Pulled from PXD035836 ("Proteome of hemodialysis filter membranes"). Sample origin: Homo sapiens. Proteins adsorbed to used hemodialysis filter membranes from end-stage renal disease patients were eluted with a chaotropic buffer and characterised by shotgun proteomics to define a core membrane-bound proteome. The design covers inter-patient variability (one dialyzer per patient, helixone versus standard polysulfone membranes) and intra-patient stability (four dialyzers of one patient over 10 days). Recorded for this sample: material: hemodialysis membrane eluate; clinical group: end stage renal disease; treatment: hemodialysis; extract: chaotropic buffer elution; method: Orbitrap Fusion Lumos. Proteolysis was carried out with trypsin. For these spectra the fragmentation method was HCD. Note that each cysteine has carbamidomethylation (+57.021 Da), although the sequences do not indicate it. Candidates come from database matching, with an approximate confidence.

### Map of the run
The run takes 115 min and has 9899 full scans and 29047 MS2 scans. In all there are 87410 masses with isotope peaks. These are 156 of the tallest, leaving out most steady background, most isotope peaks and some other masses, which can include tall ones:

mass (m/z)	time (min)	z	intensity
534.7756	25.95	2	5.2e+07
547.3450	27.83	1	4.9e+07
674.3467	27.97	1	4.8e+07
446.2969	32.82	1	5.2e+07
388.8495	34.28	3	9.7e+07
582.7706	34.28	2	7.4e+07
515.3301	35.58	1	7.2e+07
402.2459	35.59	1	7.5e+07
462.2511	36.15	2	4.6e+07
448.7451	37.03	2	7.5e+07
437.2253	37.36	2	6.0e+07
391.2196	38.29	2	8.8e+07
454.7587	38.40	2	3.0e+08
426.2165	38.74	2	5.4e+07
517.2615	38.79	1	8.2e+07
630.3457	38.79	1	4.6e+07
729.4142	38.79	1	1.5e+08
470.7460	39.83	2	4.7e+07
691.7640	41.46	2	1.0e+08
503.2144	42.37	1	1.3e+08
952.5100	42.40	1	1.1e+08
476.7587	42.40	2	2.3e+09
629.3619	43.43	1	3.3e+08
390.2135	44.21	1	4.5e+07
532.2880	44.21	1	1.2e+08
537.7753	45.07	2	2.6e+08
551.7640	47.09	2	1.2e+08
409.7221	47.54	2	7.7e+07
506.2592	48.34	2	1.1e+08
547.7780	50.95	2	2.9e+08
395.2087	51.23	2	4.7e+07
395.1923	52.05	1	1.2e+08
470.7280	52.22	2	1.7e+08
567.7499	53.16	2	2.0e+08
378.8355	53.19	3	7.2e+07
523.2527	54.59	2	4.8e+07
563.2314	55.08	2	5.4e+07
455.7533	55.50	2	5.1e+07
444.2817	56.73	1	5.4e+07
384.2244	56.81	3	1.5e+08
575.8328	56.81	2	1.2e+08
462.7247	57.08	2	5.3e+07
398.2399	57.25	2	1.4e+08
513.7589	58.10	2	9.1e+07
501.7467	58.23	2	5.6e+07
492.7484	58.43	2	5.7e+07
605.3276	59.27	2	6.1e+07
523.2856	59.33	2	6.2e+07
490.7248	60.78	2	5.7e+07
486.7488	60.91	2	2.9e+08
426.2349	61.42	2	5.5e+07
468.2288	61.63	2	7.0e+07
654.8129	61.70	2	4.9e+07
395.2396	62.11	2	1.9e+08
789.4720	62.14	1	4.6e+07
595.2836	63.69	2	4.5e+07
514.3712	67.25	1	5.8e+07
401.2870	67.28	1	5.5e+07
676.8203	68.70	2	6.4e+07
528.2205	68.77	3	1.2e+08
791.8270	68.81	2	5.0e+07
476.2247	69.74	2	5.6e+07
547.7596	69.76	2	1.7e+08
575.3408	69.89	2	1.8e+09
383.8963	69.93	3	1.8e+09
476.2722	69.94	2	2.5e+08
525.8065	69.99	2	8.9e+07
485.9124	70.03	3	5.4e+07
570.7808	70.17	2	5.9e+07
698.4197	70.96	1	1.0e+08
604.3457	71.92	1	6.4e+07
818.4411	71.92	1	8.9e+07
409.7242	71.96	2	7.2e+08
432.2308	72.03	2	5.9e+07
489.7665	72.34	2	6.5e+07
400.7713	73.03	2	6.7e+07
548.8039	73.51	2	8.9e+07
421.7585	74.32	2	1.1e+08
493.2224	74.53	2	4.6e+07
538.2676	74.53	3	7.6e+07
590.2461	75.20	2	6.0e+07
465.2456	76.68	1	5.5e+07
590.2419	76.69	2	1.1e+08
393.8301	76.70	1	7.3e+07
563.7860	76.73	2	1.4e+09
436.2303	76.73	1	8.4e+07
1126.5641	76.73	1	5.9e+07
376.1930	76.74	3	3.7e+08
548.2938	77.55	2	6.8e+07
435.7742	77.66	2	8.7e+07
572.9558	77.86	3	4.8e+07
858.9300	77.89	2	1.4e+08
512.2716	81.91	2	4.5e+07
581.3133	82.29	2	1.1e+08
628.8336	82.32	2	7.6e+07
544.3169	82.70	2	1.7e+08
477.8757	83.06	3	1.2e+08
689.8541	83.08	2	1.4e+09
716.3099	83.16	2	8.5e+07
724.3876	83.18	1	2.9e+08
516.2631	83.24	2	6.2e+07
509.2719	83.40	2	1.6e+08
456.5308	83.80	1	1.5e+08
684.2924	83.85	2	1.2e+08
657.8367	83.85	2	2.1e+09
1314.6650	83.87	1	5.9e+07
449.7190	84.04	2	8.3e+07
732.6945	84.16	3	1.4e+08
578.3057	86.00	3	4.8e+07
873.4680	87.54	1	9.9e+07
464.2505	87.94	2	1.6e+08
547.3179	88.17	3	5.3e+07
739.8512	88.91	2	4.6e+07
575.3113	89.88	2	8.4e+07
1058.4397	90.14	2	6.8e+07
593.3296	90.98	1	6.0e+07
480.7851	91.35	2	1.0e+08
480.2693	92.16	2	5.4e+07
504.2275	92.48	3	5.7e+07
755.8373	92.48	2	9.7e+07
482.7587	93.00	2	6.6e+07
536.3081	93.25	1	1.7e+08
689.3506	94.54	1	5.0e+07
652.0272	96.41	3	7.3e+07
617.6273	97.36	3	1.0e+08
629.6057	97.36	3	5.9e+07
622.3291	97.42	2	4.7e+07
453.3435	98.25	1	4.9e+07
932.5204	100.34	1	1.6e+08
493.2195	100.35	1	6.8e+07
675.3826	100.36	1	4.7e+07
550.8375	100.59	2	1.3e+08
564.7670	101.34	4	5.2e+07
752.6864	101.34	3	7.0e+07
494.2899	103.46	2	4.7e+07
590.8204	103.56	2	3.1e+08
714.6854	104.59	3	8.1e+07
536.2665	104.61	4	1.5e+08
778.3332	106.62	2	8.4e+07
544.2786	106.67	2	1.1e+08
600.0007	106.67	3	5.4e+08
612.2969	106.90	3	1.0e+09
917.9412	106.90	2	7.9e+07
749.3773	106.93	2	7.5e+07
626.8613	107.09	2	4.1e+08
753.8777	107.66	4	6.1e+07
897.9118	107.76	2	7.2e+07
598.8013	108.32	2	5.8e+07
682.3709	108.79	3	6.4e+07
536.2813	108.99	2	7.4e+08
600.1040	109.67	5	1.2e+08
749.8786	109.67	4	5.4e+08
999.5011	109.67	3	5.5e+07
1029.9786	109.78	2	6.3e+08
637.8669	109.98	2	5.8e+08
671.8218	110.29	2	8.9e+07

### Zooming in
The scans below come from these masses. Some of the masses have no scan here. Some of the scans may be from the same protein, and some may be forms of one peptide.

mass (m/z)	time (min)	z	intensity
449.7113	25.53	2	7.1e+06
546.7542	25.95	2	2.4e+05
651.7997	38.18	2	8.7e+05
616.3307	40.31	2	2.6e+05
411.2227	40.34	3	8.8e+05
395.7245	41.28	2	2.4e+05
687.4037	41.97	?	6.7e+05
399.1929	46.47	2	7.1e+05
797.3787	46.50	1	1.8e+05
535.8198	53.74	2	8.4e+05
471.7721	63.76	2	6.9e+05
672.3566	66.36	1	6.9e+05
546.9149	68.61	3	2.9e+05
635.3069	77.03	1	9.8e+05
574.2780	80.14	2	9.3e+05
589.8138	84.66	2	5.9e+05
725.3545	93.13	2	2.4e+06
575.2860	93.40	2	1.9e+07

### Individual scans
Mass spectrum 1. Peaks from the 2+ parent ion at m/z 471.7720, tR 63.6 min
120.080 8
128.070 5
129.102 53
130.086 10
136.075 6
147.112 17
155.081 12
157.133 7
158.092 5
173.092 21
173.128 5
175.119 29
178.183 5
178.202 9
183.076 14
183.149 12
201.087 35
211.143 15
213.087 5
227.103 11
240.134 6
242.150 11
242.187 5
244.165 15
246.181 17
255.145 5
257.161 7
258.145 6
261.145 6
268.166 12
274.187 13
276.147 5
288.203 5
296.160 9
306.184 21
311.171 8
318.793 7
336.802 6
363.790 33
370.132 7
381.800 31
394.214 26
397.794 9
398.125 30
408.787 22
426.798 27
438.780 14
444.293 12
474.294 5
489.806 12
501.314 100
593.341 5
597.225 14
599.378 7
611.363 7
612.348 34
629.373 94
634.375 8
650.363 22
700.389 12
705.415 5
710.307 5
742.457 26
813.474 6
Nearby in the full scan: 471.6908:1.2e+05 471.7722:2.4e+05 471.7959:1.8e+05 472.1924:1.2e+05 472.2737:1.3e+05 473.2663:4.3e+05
Proposed sequence: EAIQGGIVR
Estimated probability: 0.99
Close rivals: none
From: Platelet endothelial cell adhesion molecule (PECAM1, P16284)
Ion assignments:
y1 175.119
y2 274.187
y4 444.293
y5 501.314
y6 629.373
y7 742.457
b2 201.087
y1-17 158.092
y2-17 257.161
y6-17 612.348
b2-18 183.076
b3-18 296.160
a2 173.092

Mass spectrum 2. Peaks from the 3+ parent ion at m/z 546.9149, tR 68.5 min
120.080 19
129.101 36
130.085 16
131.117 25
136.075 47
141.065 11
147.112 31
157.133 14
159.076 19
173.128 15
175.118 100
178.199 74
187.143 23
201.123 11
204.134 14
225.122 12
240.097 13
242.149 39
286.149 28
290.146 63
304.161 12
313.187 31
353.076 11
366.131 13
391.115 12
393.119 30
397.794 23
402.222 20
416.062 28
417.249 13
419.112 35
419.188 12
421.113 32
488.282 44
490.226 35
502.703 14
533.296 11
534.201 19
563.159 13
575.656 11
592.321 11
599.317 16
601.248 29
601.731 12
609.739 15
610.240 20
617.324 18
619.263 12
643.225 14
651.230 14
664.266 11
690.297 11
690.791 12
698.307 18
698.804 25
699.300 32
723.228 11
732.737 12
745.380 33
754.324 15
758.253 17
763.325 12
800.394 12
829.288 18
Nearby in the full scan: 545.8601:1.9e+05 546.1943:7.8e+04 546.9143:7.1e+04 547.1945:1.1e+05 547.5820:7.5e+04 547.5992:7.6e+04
Proposed sequence: IQALQQQADEAEDR with an aluminium ion in place of three protons (+23.958 Da) (unlocalised)
Estimated probability: 0.90
Close rivals: none
From: Tropomyosin alpha-4 chain (TPM4, P67936)
Ion assignments:
y1 175.118
y2 290.146
y3 419.188
y4 490.226
y5 643.225
y6 758.253
y7 829.288
y12^2 699.300
y13^2 763.325
b2 242.149
b3 313.187
y9-18^2 534.201
y12-18^2 690.297
y12-17^2 690.791
y13-18^2 754.324
b2-17 225.122

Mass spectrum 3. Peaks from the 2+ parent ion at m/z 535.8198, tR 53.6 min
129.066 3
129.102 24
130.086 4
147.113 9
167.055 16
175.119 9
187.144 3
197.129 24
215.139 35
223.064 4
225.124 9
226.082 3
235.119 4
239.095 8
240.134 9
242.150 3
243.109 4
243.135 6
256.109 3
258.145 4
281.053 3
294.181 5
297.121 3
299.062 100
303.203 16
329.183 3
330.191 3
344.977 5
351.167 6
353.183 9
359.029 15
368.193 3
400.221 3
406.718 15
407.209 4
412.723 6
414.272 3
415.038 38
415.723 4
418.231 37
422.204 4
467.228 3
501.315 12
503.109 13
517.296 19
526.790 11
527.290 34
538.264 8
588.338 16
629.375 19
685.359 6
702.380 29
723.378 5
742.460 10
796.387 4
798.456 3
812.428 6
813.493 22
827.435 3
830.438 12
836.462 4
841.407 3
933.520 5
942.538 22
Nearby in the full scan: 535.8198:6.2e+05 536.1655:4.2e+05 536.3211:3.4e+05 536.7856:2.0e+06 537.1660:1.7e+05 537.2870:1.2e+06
Relative to scan 1, this peptide measures about 128.10 Da heavier. The peaks in common include scan 1's y1, y5, y6 and y7. Moved by the same mass: scan 1's b2 to 329.183 (b3 here).
Proposed sequence: KEAIQGGIVR
Estimated probability: 0.90
Close rivals: none
From: Platelet endothelial cell adhesion molecule (PECAM1, P16284)
Ion assignments:
y1 175.119
y5 501.315
y6 629.375
y7 742.460
y8 813.493
y9 942.538
b2 258.145
b3 329.183
b2-18 240.134

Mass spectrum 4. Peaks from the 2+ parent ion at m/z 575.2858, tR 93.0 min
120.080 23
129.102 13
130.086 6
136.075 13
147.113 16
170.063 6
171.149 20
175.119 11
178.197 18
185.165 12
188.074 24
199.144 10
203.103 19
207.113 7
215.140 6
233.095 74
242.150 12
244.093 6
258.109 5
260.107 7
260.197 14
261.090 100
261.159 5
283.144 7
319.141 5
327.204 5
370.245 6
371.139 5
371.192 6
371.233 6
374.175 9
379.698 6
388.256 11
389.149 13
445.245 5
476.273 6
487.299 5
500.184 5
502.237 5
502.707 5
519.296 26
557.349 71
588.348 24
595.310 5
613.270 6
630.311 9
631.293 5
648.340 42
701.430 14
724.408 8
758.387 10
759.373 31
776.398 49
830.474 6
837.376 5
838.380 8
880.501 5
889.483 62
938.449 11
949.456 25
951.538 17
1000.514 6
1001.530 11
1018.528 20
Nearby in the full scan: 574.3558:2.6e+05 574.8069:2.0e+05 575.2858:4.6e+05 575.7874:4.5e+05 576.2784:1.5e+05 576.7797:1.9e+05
Proposed sequence: MELQEMQLK
Estimated probability: 0.50
Close rivals: MEIQEMQLK, 0.50
The I/L forms fit the peaks equally well.
From: Tropomyosin alpha-4 chain (TPM4, P67936) (or a close relative)
Ion assignments for the first candidate:
y1 147.113
y2 260.197
y3 388.256
y4 519.296
y5 648.340
y6 776.398
y7 889.483
y7^2 445.245
y8 1018.528
b2 261.090
b3 374.175
b4 502.237
y1-18 129.102
y1-17 130.086
y3-18 370.245
y3-17 371.233
y6-18 758.387
y6-17 759.373
y6-18^2 379.698
y8-18 1000.514
b5-18 613.270
a2 233.095
int. LQ 242.150
int. QE 258.109
int. MQ 260.107
int. QEM-18 371.139
int. ELQ 371.192
int. QEM 389.149

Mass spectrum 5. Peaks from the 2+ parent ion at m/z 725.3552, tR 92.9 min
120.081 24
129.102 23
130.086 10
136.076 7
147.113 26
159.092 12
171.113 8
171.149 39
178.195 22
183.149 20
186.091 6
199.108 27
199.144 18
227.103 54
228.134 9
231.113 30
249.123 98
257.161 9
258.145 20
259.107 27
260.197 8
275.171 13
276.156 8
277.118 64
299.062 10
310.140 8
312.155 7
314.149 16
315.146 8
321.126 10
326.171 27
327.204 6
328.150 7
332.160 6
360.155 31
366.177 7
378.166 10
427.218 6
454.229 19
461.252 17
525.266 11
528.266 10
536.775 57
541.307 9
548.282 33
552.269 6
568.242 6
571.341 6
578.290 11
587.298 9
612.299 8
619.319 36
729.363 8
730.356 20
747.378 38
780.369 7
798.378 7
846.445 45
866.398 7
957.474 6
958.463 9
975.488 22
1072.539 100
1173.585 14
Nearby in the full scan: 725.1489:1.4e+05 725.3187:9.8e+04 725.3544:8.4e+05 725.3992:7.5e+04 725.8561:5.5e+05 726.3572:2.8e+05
Proposed sequence: EFTPEVQASWQK
Estimated probability: 0.99
Close rivals: none
From: Hemoglobin subunit gamma-2 (HBG2, P69892) (or a close relative)
Ion assignments:
y1 147.113
y2 275.171
y3 461.252
y4 548.282
y5 619.319
y6 747.378
y7 846.445
y8 975.488
y9 1072.539
y9^2 536.775
y10 1173.585
y10^2 587.298
b2 277.118
b3 378.166
y1-18 129.102
y1-17 130.086
y2-18 257.161
y2-17 258.145
y6-18 729.363
y6-17 730.356
y8-18 957.474
y8-17 958.463
y9-17^2 528.266
y10-18^2 578.290
b2-18 259.107
b3-18 360.155
a2 249.123
int. TP-28 171.113
int. TP 199.108
int. PE 227.103
int. VQ 228.134
int. TPE-18 310.140
int. WQ 315.146
int. PEV 326.171
int. TPE 328.150
int. TPEV 427.218
int. PEVQ 454.229
int. PEVQA 525.266
int. PEVQAS 612.299
imm F 120.081
imm W 159.092

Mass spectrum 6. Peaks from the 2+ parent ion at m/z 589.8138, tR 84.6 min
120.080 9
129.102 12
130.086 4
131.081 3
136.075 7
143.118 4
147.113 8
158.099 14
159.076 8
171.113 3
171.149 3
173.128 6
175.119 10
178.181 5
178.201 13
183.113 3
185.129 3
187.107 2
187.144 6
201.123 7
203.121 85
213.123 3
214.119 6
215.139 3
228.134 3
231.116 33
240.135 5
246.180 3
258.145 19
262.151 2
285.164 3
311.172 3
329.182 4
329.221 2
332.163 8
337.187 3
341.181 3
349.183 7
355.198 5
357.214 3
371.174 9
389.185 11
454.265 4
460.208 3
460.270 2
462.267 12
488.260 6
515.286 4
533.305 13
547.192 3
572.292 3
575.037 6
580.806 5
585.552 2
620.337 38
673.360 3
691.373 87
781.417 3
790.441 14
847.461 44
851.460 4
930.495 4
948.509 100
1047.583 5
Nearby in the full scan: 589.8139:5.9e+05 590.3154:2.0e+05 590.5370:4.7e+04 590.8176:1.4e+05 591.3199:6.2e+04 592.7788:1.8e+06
Proposed sequence: MVTGVASALSSR
Estimated probability: 0.99
Close rivals: none
From: Hemoglobin subunit gamma-2 (HBG2, P69892) (or a close relative)
Ion assignments:
y1 175.119
y2 262.151
y3 349.183
y4 462.267
y5 533.305
y6 620.337
y7 691.373
y8 790.441
y9 847.461
y10 948.509
y11 1047.583
b2 231.116
b3 332.163
b4 389.185
y7-18 673.360
y7-18^2 337.187
y10-18 930.495
b4-18 371.174
a2 203.121
prec-18^2 580.806
int. TG-28 131.081
int. VA-28 143.118
int. TG 159.076
int. VA 171.113
int. VT-28 173.128
int. VT-18 183.113
int. AL 185.129
int. VT 201.123
int. GVA 228.134
int. VTG-18 240.135
int. VTG 258.145
int. TGVA 329.182
int. VTGV 357.214

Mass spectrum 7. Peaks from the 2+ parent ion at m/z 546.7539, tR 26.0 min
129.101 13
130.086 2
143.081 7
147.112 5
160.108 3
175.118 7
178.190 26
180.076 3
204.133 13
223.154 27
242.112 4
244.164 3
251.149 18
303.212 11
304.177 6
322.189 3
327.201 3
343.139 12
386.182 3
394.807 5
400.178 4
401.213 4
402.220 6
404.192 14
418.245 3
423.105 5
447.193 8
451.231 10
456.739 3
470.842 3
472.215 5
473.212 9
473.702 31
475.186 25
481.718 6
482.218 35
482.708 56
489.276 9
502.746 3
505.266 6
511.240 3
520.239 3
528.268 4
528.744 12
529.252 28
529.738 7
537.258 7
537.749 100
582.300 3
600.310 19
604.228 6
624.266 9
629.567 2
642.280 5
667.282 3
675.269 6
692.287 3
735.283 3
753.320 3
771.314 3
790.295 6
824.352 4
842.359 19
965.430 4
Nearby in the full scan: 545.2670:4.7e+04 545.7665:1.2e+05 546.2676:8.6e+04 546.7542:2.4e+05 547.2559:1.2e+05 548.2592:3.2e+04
Proposed sequence: HIAEEADRK and an aluminium ion in place of three protons (+23.958 Da), position not fixed by the fragments
Estimated probability: 0.90
Close rivals: none
From: Tropomyosin alpha-4 chain (TPM4, P67936) (or a close relative)
Ion assignments:
y1 147.112
y2 303.212
y3 418.245
y4 489.276
y5 642.280
y6 771.314
y7 842.359
b2 251.149
b3 322.189
b4 451.231
b5 604.228
b6 675.269
b7 790.295
b8^2 473.702
y1-18 129.101
y1-17 130.086
y3-17 401.213
y5-18 624.266
y6-18 753.320
y7-18 824.352
b3-18 304.177
a2 223.154
prec-18^2 537.749

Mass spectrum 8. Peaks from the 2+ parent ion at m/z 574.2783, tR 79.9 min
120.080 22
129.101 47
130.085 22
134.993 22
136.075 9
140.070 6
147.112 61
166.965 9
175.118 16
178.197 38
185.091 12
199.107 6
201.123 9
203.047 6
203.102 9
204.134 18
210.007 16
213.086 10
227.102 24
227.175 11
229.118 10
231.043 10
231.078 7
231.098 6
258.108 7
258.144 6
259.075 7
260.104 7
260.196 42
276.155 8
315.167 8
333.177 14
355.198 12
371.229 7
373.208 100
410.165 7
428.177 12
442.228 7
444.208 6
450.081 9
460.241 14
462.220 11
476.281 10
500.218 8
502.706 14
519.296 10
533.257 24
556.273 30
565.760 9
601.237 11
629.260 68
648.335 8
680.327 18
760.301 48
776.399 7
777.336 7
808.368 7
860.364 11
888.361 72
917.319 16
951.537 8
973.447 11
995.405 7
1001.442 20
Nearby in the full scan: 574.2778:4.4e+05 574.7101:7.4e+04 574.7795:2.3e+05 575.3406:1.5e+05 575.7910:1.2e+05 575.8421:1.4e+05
Proposed sequence: M[Oxidation]E[Dehydrated]IQEMQLK
Estimated probability: 0.75
Close rivals: M[Oxidation]E[Dehydrated]LQEMQLK, 0.15
The I/L forms fit the peaks equally well.
From: Tropomyosin alpha-4 chain (TPM4, P67936) (or a close relative)
Ion assignments for the first candidate:
y1 147.112
y2 260.196
y4 519.296
y5 648.335
y6 776.399
b2 259.075
b4 500.218
b5 629.260
b6 760.301
b7 888.361
b8 1001.442
y1-18 129.101
y1-17 130.085
y3-17 371.229
a2 231.078
a7 860.364
a8 973.447
prec-17^2 565.760

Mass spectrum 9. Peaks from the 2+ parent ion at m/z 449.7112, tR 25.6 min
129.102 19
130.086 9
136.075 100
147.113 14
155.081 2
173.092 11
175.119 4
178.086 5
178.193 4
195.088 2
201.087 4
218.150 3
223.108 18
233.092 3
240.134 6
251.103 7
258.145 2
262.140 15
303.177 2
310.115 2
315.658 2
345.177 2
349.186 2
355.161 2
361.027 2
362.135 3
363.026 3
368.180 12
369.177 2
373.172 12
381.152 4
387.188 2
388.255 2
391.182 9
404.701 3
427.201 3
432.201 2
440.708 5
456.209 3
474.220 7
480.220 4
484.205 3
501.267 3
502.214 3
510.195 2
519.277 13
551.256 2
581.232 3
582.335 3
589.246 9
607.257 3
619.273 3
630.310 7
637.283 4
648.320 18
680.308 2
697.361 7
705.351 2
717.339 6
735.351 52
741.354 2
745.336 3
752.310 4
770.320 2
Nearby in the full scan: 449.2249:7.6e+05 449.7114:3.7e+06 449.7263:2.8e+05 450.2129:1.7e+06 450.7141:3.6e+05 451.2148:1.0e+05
Proposed sequence: YSEKEDK
Estimated probability: 0.99
Close rivals: none
From: Tropomyosin alpha-4 chain (TPM4, P67936)
Ion assignments:
y1 147.113
y2 262.140
y3 391.182
y4 519.277
y5 648.320
y6 735.351
y6^2 368.180
b2 251.103
b5 637.283
b6 752.310
y1-18 129.102
y1-17 130.086
y3-18 373.172
y4-18 501.267
y5-18 630.310
y5-18^2 315.658
y6-18 717.339
b2-18 233.092
b3-18 362.135
b5-18 619.273
a2 223.108
prec-18^2 440.708
int. EK-18 240.134
int. EK 258.145
int. SEK 345.177
int. EKE-18 369.177
int. EKE 387.188
int. SEKE 474.220
int. EKED 502.214
imm Y 136.075

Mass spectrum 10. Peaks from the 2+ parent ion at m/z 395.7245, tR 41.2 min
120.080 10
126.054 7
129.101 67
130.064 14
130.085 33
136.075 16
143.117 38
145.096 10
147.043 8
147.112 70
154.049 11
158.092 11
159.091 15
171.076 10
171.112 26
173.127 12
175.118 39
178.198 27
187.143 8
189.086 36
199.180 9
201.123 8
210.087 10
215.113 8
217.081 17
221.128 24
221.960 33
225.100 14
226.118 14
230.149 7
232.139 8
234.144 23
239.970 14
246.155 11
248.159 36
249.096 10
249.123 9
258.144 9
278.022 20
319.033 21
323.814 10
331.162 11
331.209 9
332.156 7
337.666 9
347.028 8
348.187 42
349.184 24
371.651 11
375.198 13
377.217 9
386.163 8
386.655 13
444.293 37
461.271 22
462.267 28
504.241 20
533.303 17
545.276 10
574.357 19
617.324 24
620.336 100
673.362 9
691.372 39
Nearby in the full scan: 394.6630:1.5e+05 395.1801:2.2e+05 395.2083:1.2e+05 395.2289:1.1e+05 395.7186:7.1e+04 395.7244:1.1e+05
Against scan 6, the neutral mass is about 388.18 Da lighter. Shared peaks include scan 6's y1, y3, y4, y5, y6 and y7.
Proposed sequence: VASALSSR
Estimated probability: 0.99
Close rivals: none
From: Hemoglobin subunit gamma-2 (HBG2, P69892) (or a close relative)
Ion assignments:
y1 175.118
y3 349.184
y4 462.267
y5 533.303
y6 620.336
y7 691.372
b2 171.112
b3 258.144
y1-17 158.092
y3-17 332.156
y7-18 673.362
a2 143.117
a3 230.149

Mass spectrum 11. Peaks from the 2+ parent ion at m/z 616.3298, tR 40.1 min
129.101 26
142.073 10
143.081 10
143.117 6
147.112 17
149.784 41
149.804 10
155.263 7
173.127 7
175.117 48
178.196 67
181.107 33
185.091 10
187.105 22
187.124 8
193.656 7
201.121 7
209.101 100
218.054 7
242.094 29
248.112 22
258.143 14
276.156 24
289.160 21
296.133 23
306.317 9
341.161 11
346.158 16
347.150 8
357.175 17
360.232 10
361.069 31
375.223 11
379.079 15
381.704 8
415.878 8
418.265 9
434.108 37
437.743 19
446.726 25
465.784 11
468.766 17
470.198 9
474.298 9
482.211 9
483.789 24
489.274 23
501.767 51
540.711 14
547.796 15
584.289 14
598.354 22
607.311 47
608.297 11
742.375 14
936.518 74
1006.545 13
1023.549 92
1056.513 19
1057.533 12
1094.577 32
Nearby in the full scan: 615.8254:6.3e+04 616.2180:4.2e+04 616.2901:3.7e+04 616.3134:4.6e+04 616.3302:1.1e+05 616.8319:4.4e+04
Proposed sequence: HASPEHVVVTR
Estimated probability: 0.98
Close rivals: none
From: Inter-alpha-trypsin inhibitor heavy chain H4 (ITIH4, Q14624)
Ion assignments:
y1 175.117
y4 474.298
y8 936.518
y8^2 468.766
y9 1023.549
y10 1094.577
y10^2 547.796
b2 209.101
b3 296.133
b10 1057.533
a2 181.107

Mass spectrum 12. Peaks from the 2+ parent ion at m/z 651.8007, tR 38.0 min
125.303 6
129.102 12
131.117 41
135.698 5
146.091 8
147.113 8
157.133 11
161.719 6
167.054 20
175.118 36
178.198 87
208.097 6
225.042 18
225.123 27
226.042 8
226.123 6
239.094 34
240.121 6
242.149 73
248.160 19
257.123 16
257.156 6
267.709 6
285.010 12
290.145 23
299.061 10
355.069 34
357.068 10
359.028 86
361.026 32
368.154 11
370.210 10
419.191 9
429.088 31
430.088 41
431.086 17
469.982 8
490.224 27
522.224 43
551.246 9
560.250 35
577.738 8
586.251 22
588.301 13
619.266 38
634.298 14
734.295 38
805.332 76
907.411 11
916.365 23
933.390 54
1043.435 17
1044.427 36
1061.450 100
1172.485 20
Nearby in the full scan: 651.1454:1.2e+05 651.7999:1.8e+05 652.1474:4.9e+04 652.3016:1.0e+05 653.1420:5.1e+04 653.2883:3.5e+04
Against scan 2, this peptide measures about 336.14 Da lighter. Recurring here: scan 2's b2, y1, y2, y3 and y4.
Proposed sequence: LQQQADEAEDR
Estimated probability: 0.99
Close rivals: none
From: Tropomyosin alpha-4 chain (TPM4, P67936)
Ion assignments:
y1 175.118
y2 290.145
y3 419.191
y4 490.224
y5 619.266
y6 734.295
y7 805.332
y8 933.390
y9 1061.450
b2 242.149
b3 370.210
y8-17 916.365
y9-18 1043.435
y9-17 1044.427
y9-18^2 522.224
y10-17 1172.485
y10-18^2 586.251
b2-17 225.123
int. QQ 257.123

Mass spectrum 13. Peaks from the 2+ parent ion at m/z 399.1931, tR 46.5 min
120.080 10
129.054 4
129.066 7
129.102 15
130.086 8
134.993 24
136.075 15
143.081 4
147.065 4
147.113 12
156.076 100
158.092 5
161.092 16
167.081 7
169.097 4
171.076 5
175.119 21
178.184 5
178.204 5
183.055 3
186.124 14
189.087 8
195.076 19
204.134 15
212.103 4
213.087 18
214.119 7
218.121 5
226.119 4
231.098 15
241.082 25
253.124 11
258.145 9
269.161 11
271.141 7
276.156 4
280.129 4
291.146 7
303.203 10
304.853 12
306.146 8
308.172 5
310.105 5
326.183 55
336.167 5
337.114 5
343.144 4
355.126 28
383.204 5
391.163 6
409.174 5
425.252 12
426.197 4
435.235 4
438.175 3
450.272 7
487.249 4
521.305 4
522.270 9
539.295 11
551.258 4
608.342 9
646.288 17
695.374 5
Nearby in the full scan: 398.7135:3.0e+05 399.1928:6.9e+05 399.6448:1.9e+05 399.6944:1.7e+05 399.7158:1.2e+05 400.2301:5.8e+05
Proposed sequence: EENVGLH
Estimated probability: 0.99
Close rivals: none
From: Tropomyosin alpha-4 chain (TPM4, P67936) (or a close relative)
Ion assignments:
y1 156.076
y2 269.161
y3 326.183
y4 425.252
y5 539.295
y3-18 308.172
y5-17 522.270
b2-18 241.082
b3-18 355.126
a2 231.098
int. NVG 271.141

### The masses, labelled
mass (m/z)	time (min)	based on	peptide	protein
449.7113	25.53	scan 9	YSEKEDK	TPM4
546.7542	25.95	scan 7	HIAEEADRK with an aluminium ion in place of three protons (+23.958 Da); the site is not settled	TPM4 (or a close relative)
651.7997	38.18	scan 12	LQQQADEAEDR	TPM4
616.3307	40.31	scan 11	HASPEHVVVTR	ITIH4
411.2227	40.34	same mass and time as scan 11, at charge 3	HASPEHVVVTR	ITIH4
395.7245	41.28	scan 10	VASALSSR	HBG2 (or a close relative)
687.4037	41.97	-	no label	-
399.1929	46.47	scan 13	EENVGLH	TPM4 (or a close relative)
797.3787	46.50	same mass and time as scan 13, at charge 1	EENVGLH	TPM4 (or a close relative)
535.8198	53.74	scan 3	KEAIQGGIVR	PECAM1
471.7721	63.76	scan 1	EAIQGGIVR	PECAM1
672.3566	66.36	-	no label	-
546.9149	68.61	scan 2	IQALQQQADEAEDR + an aluminium ion in place of three protons (+23.958 Da) (site open)	TPM4
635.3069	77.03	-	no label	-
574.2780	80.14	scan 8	M[Oxidation]E[Dehydrated]IQEMQLK (I or L uncertain)	TPM4 (or a close relative)
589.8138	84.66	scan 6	MVTGVASALSSR	HBG2 (or a close relative)
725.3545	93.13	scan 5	EFTPEVQASWQK	HBG2 (or a close relative)
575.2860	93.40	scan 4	MELQEMQLK (I or L uncertain)	TPM4 (or a close relative)

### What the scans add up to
- Scans 1 and 3: 2 peptides of Platelet endothelial cell adhesion molecule (PECAM1, P16284). These scans cover residues 140-149 of its 738 residues.
- Scans 2, 4, 7, 8, 9, 12 and 13: 7 peptides of Tropomyosin alpha-4 chain (TPM4, P67936). These scans cover residues 14-27, 105-113, 117-125, 178-184 and 229-235 of its 248 residues. 4 of the peptides could also come from a close relative.
- Scans 5, 6 and 10: 3 peptides of Hemoglobin subunit gamma-2 (HBG2, P69892). These scans cover residues 122-145 of its 147 residues. 2 of the peptides could also come from a close relative.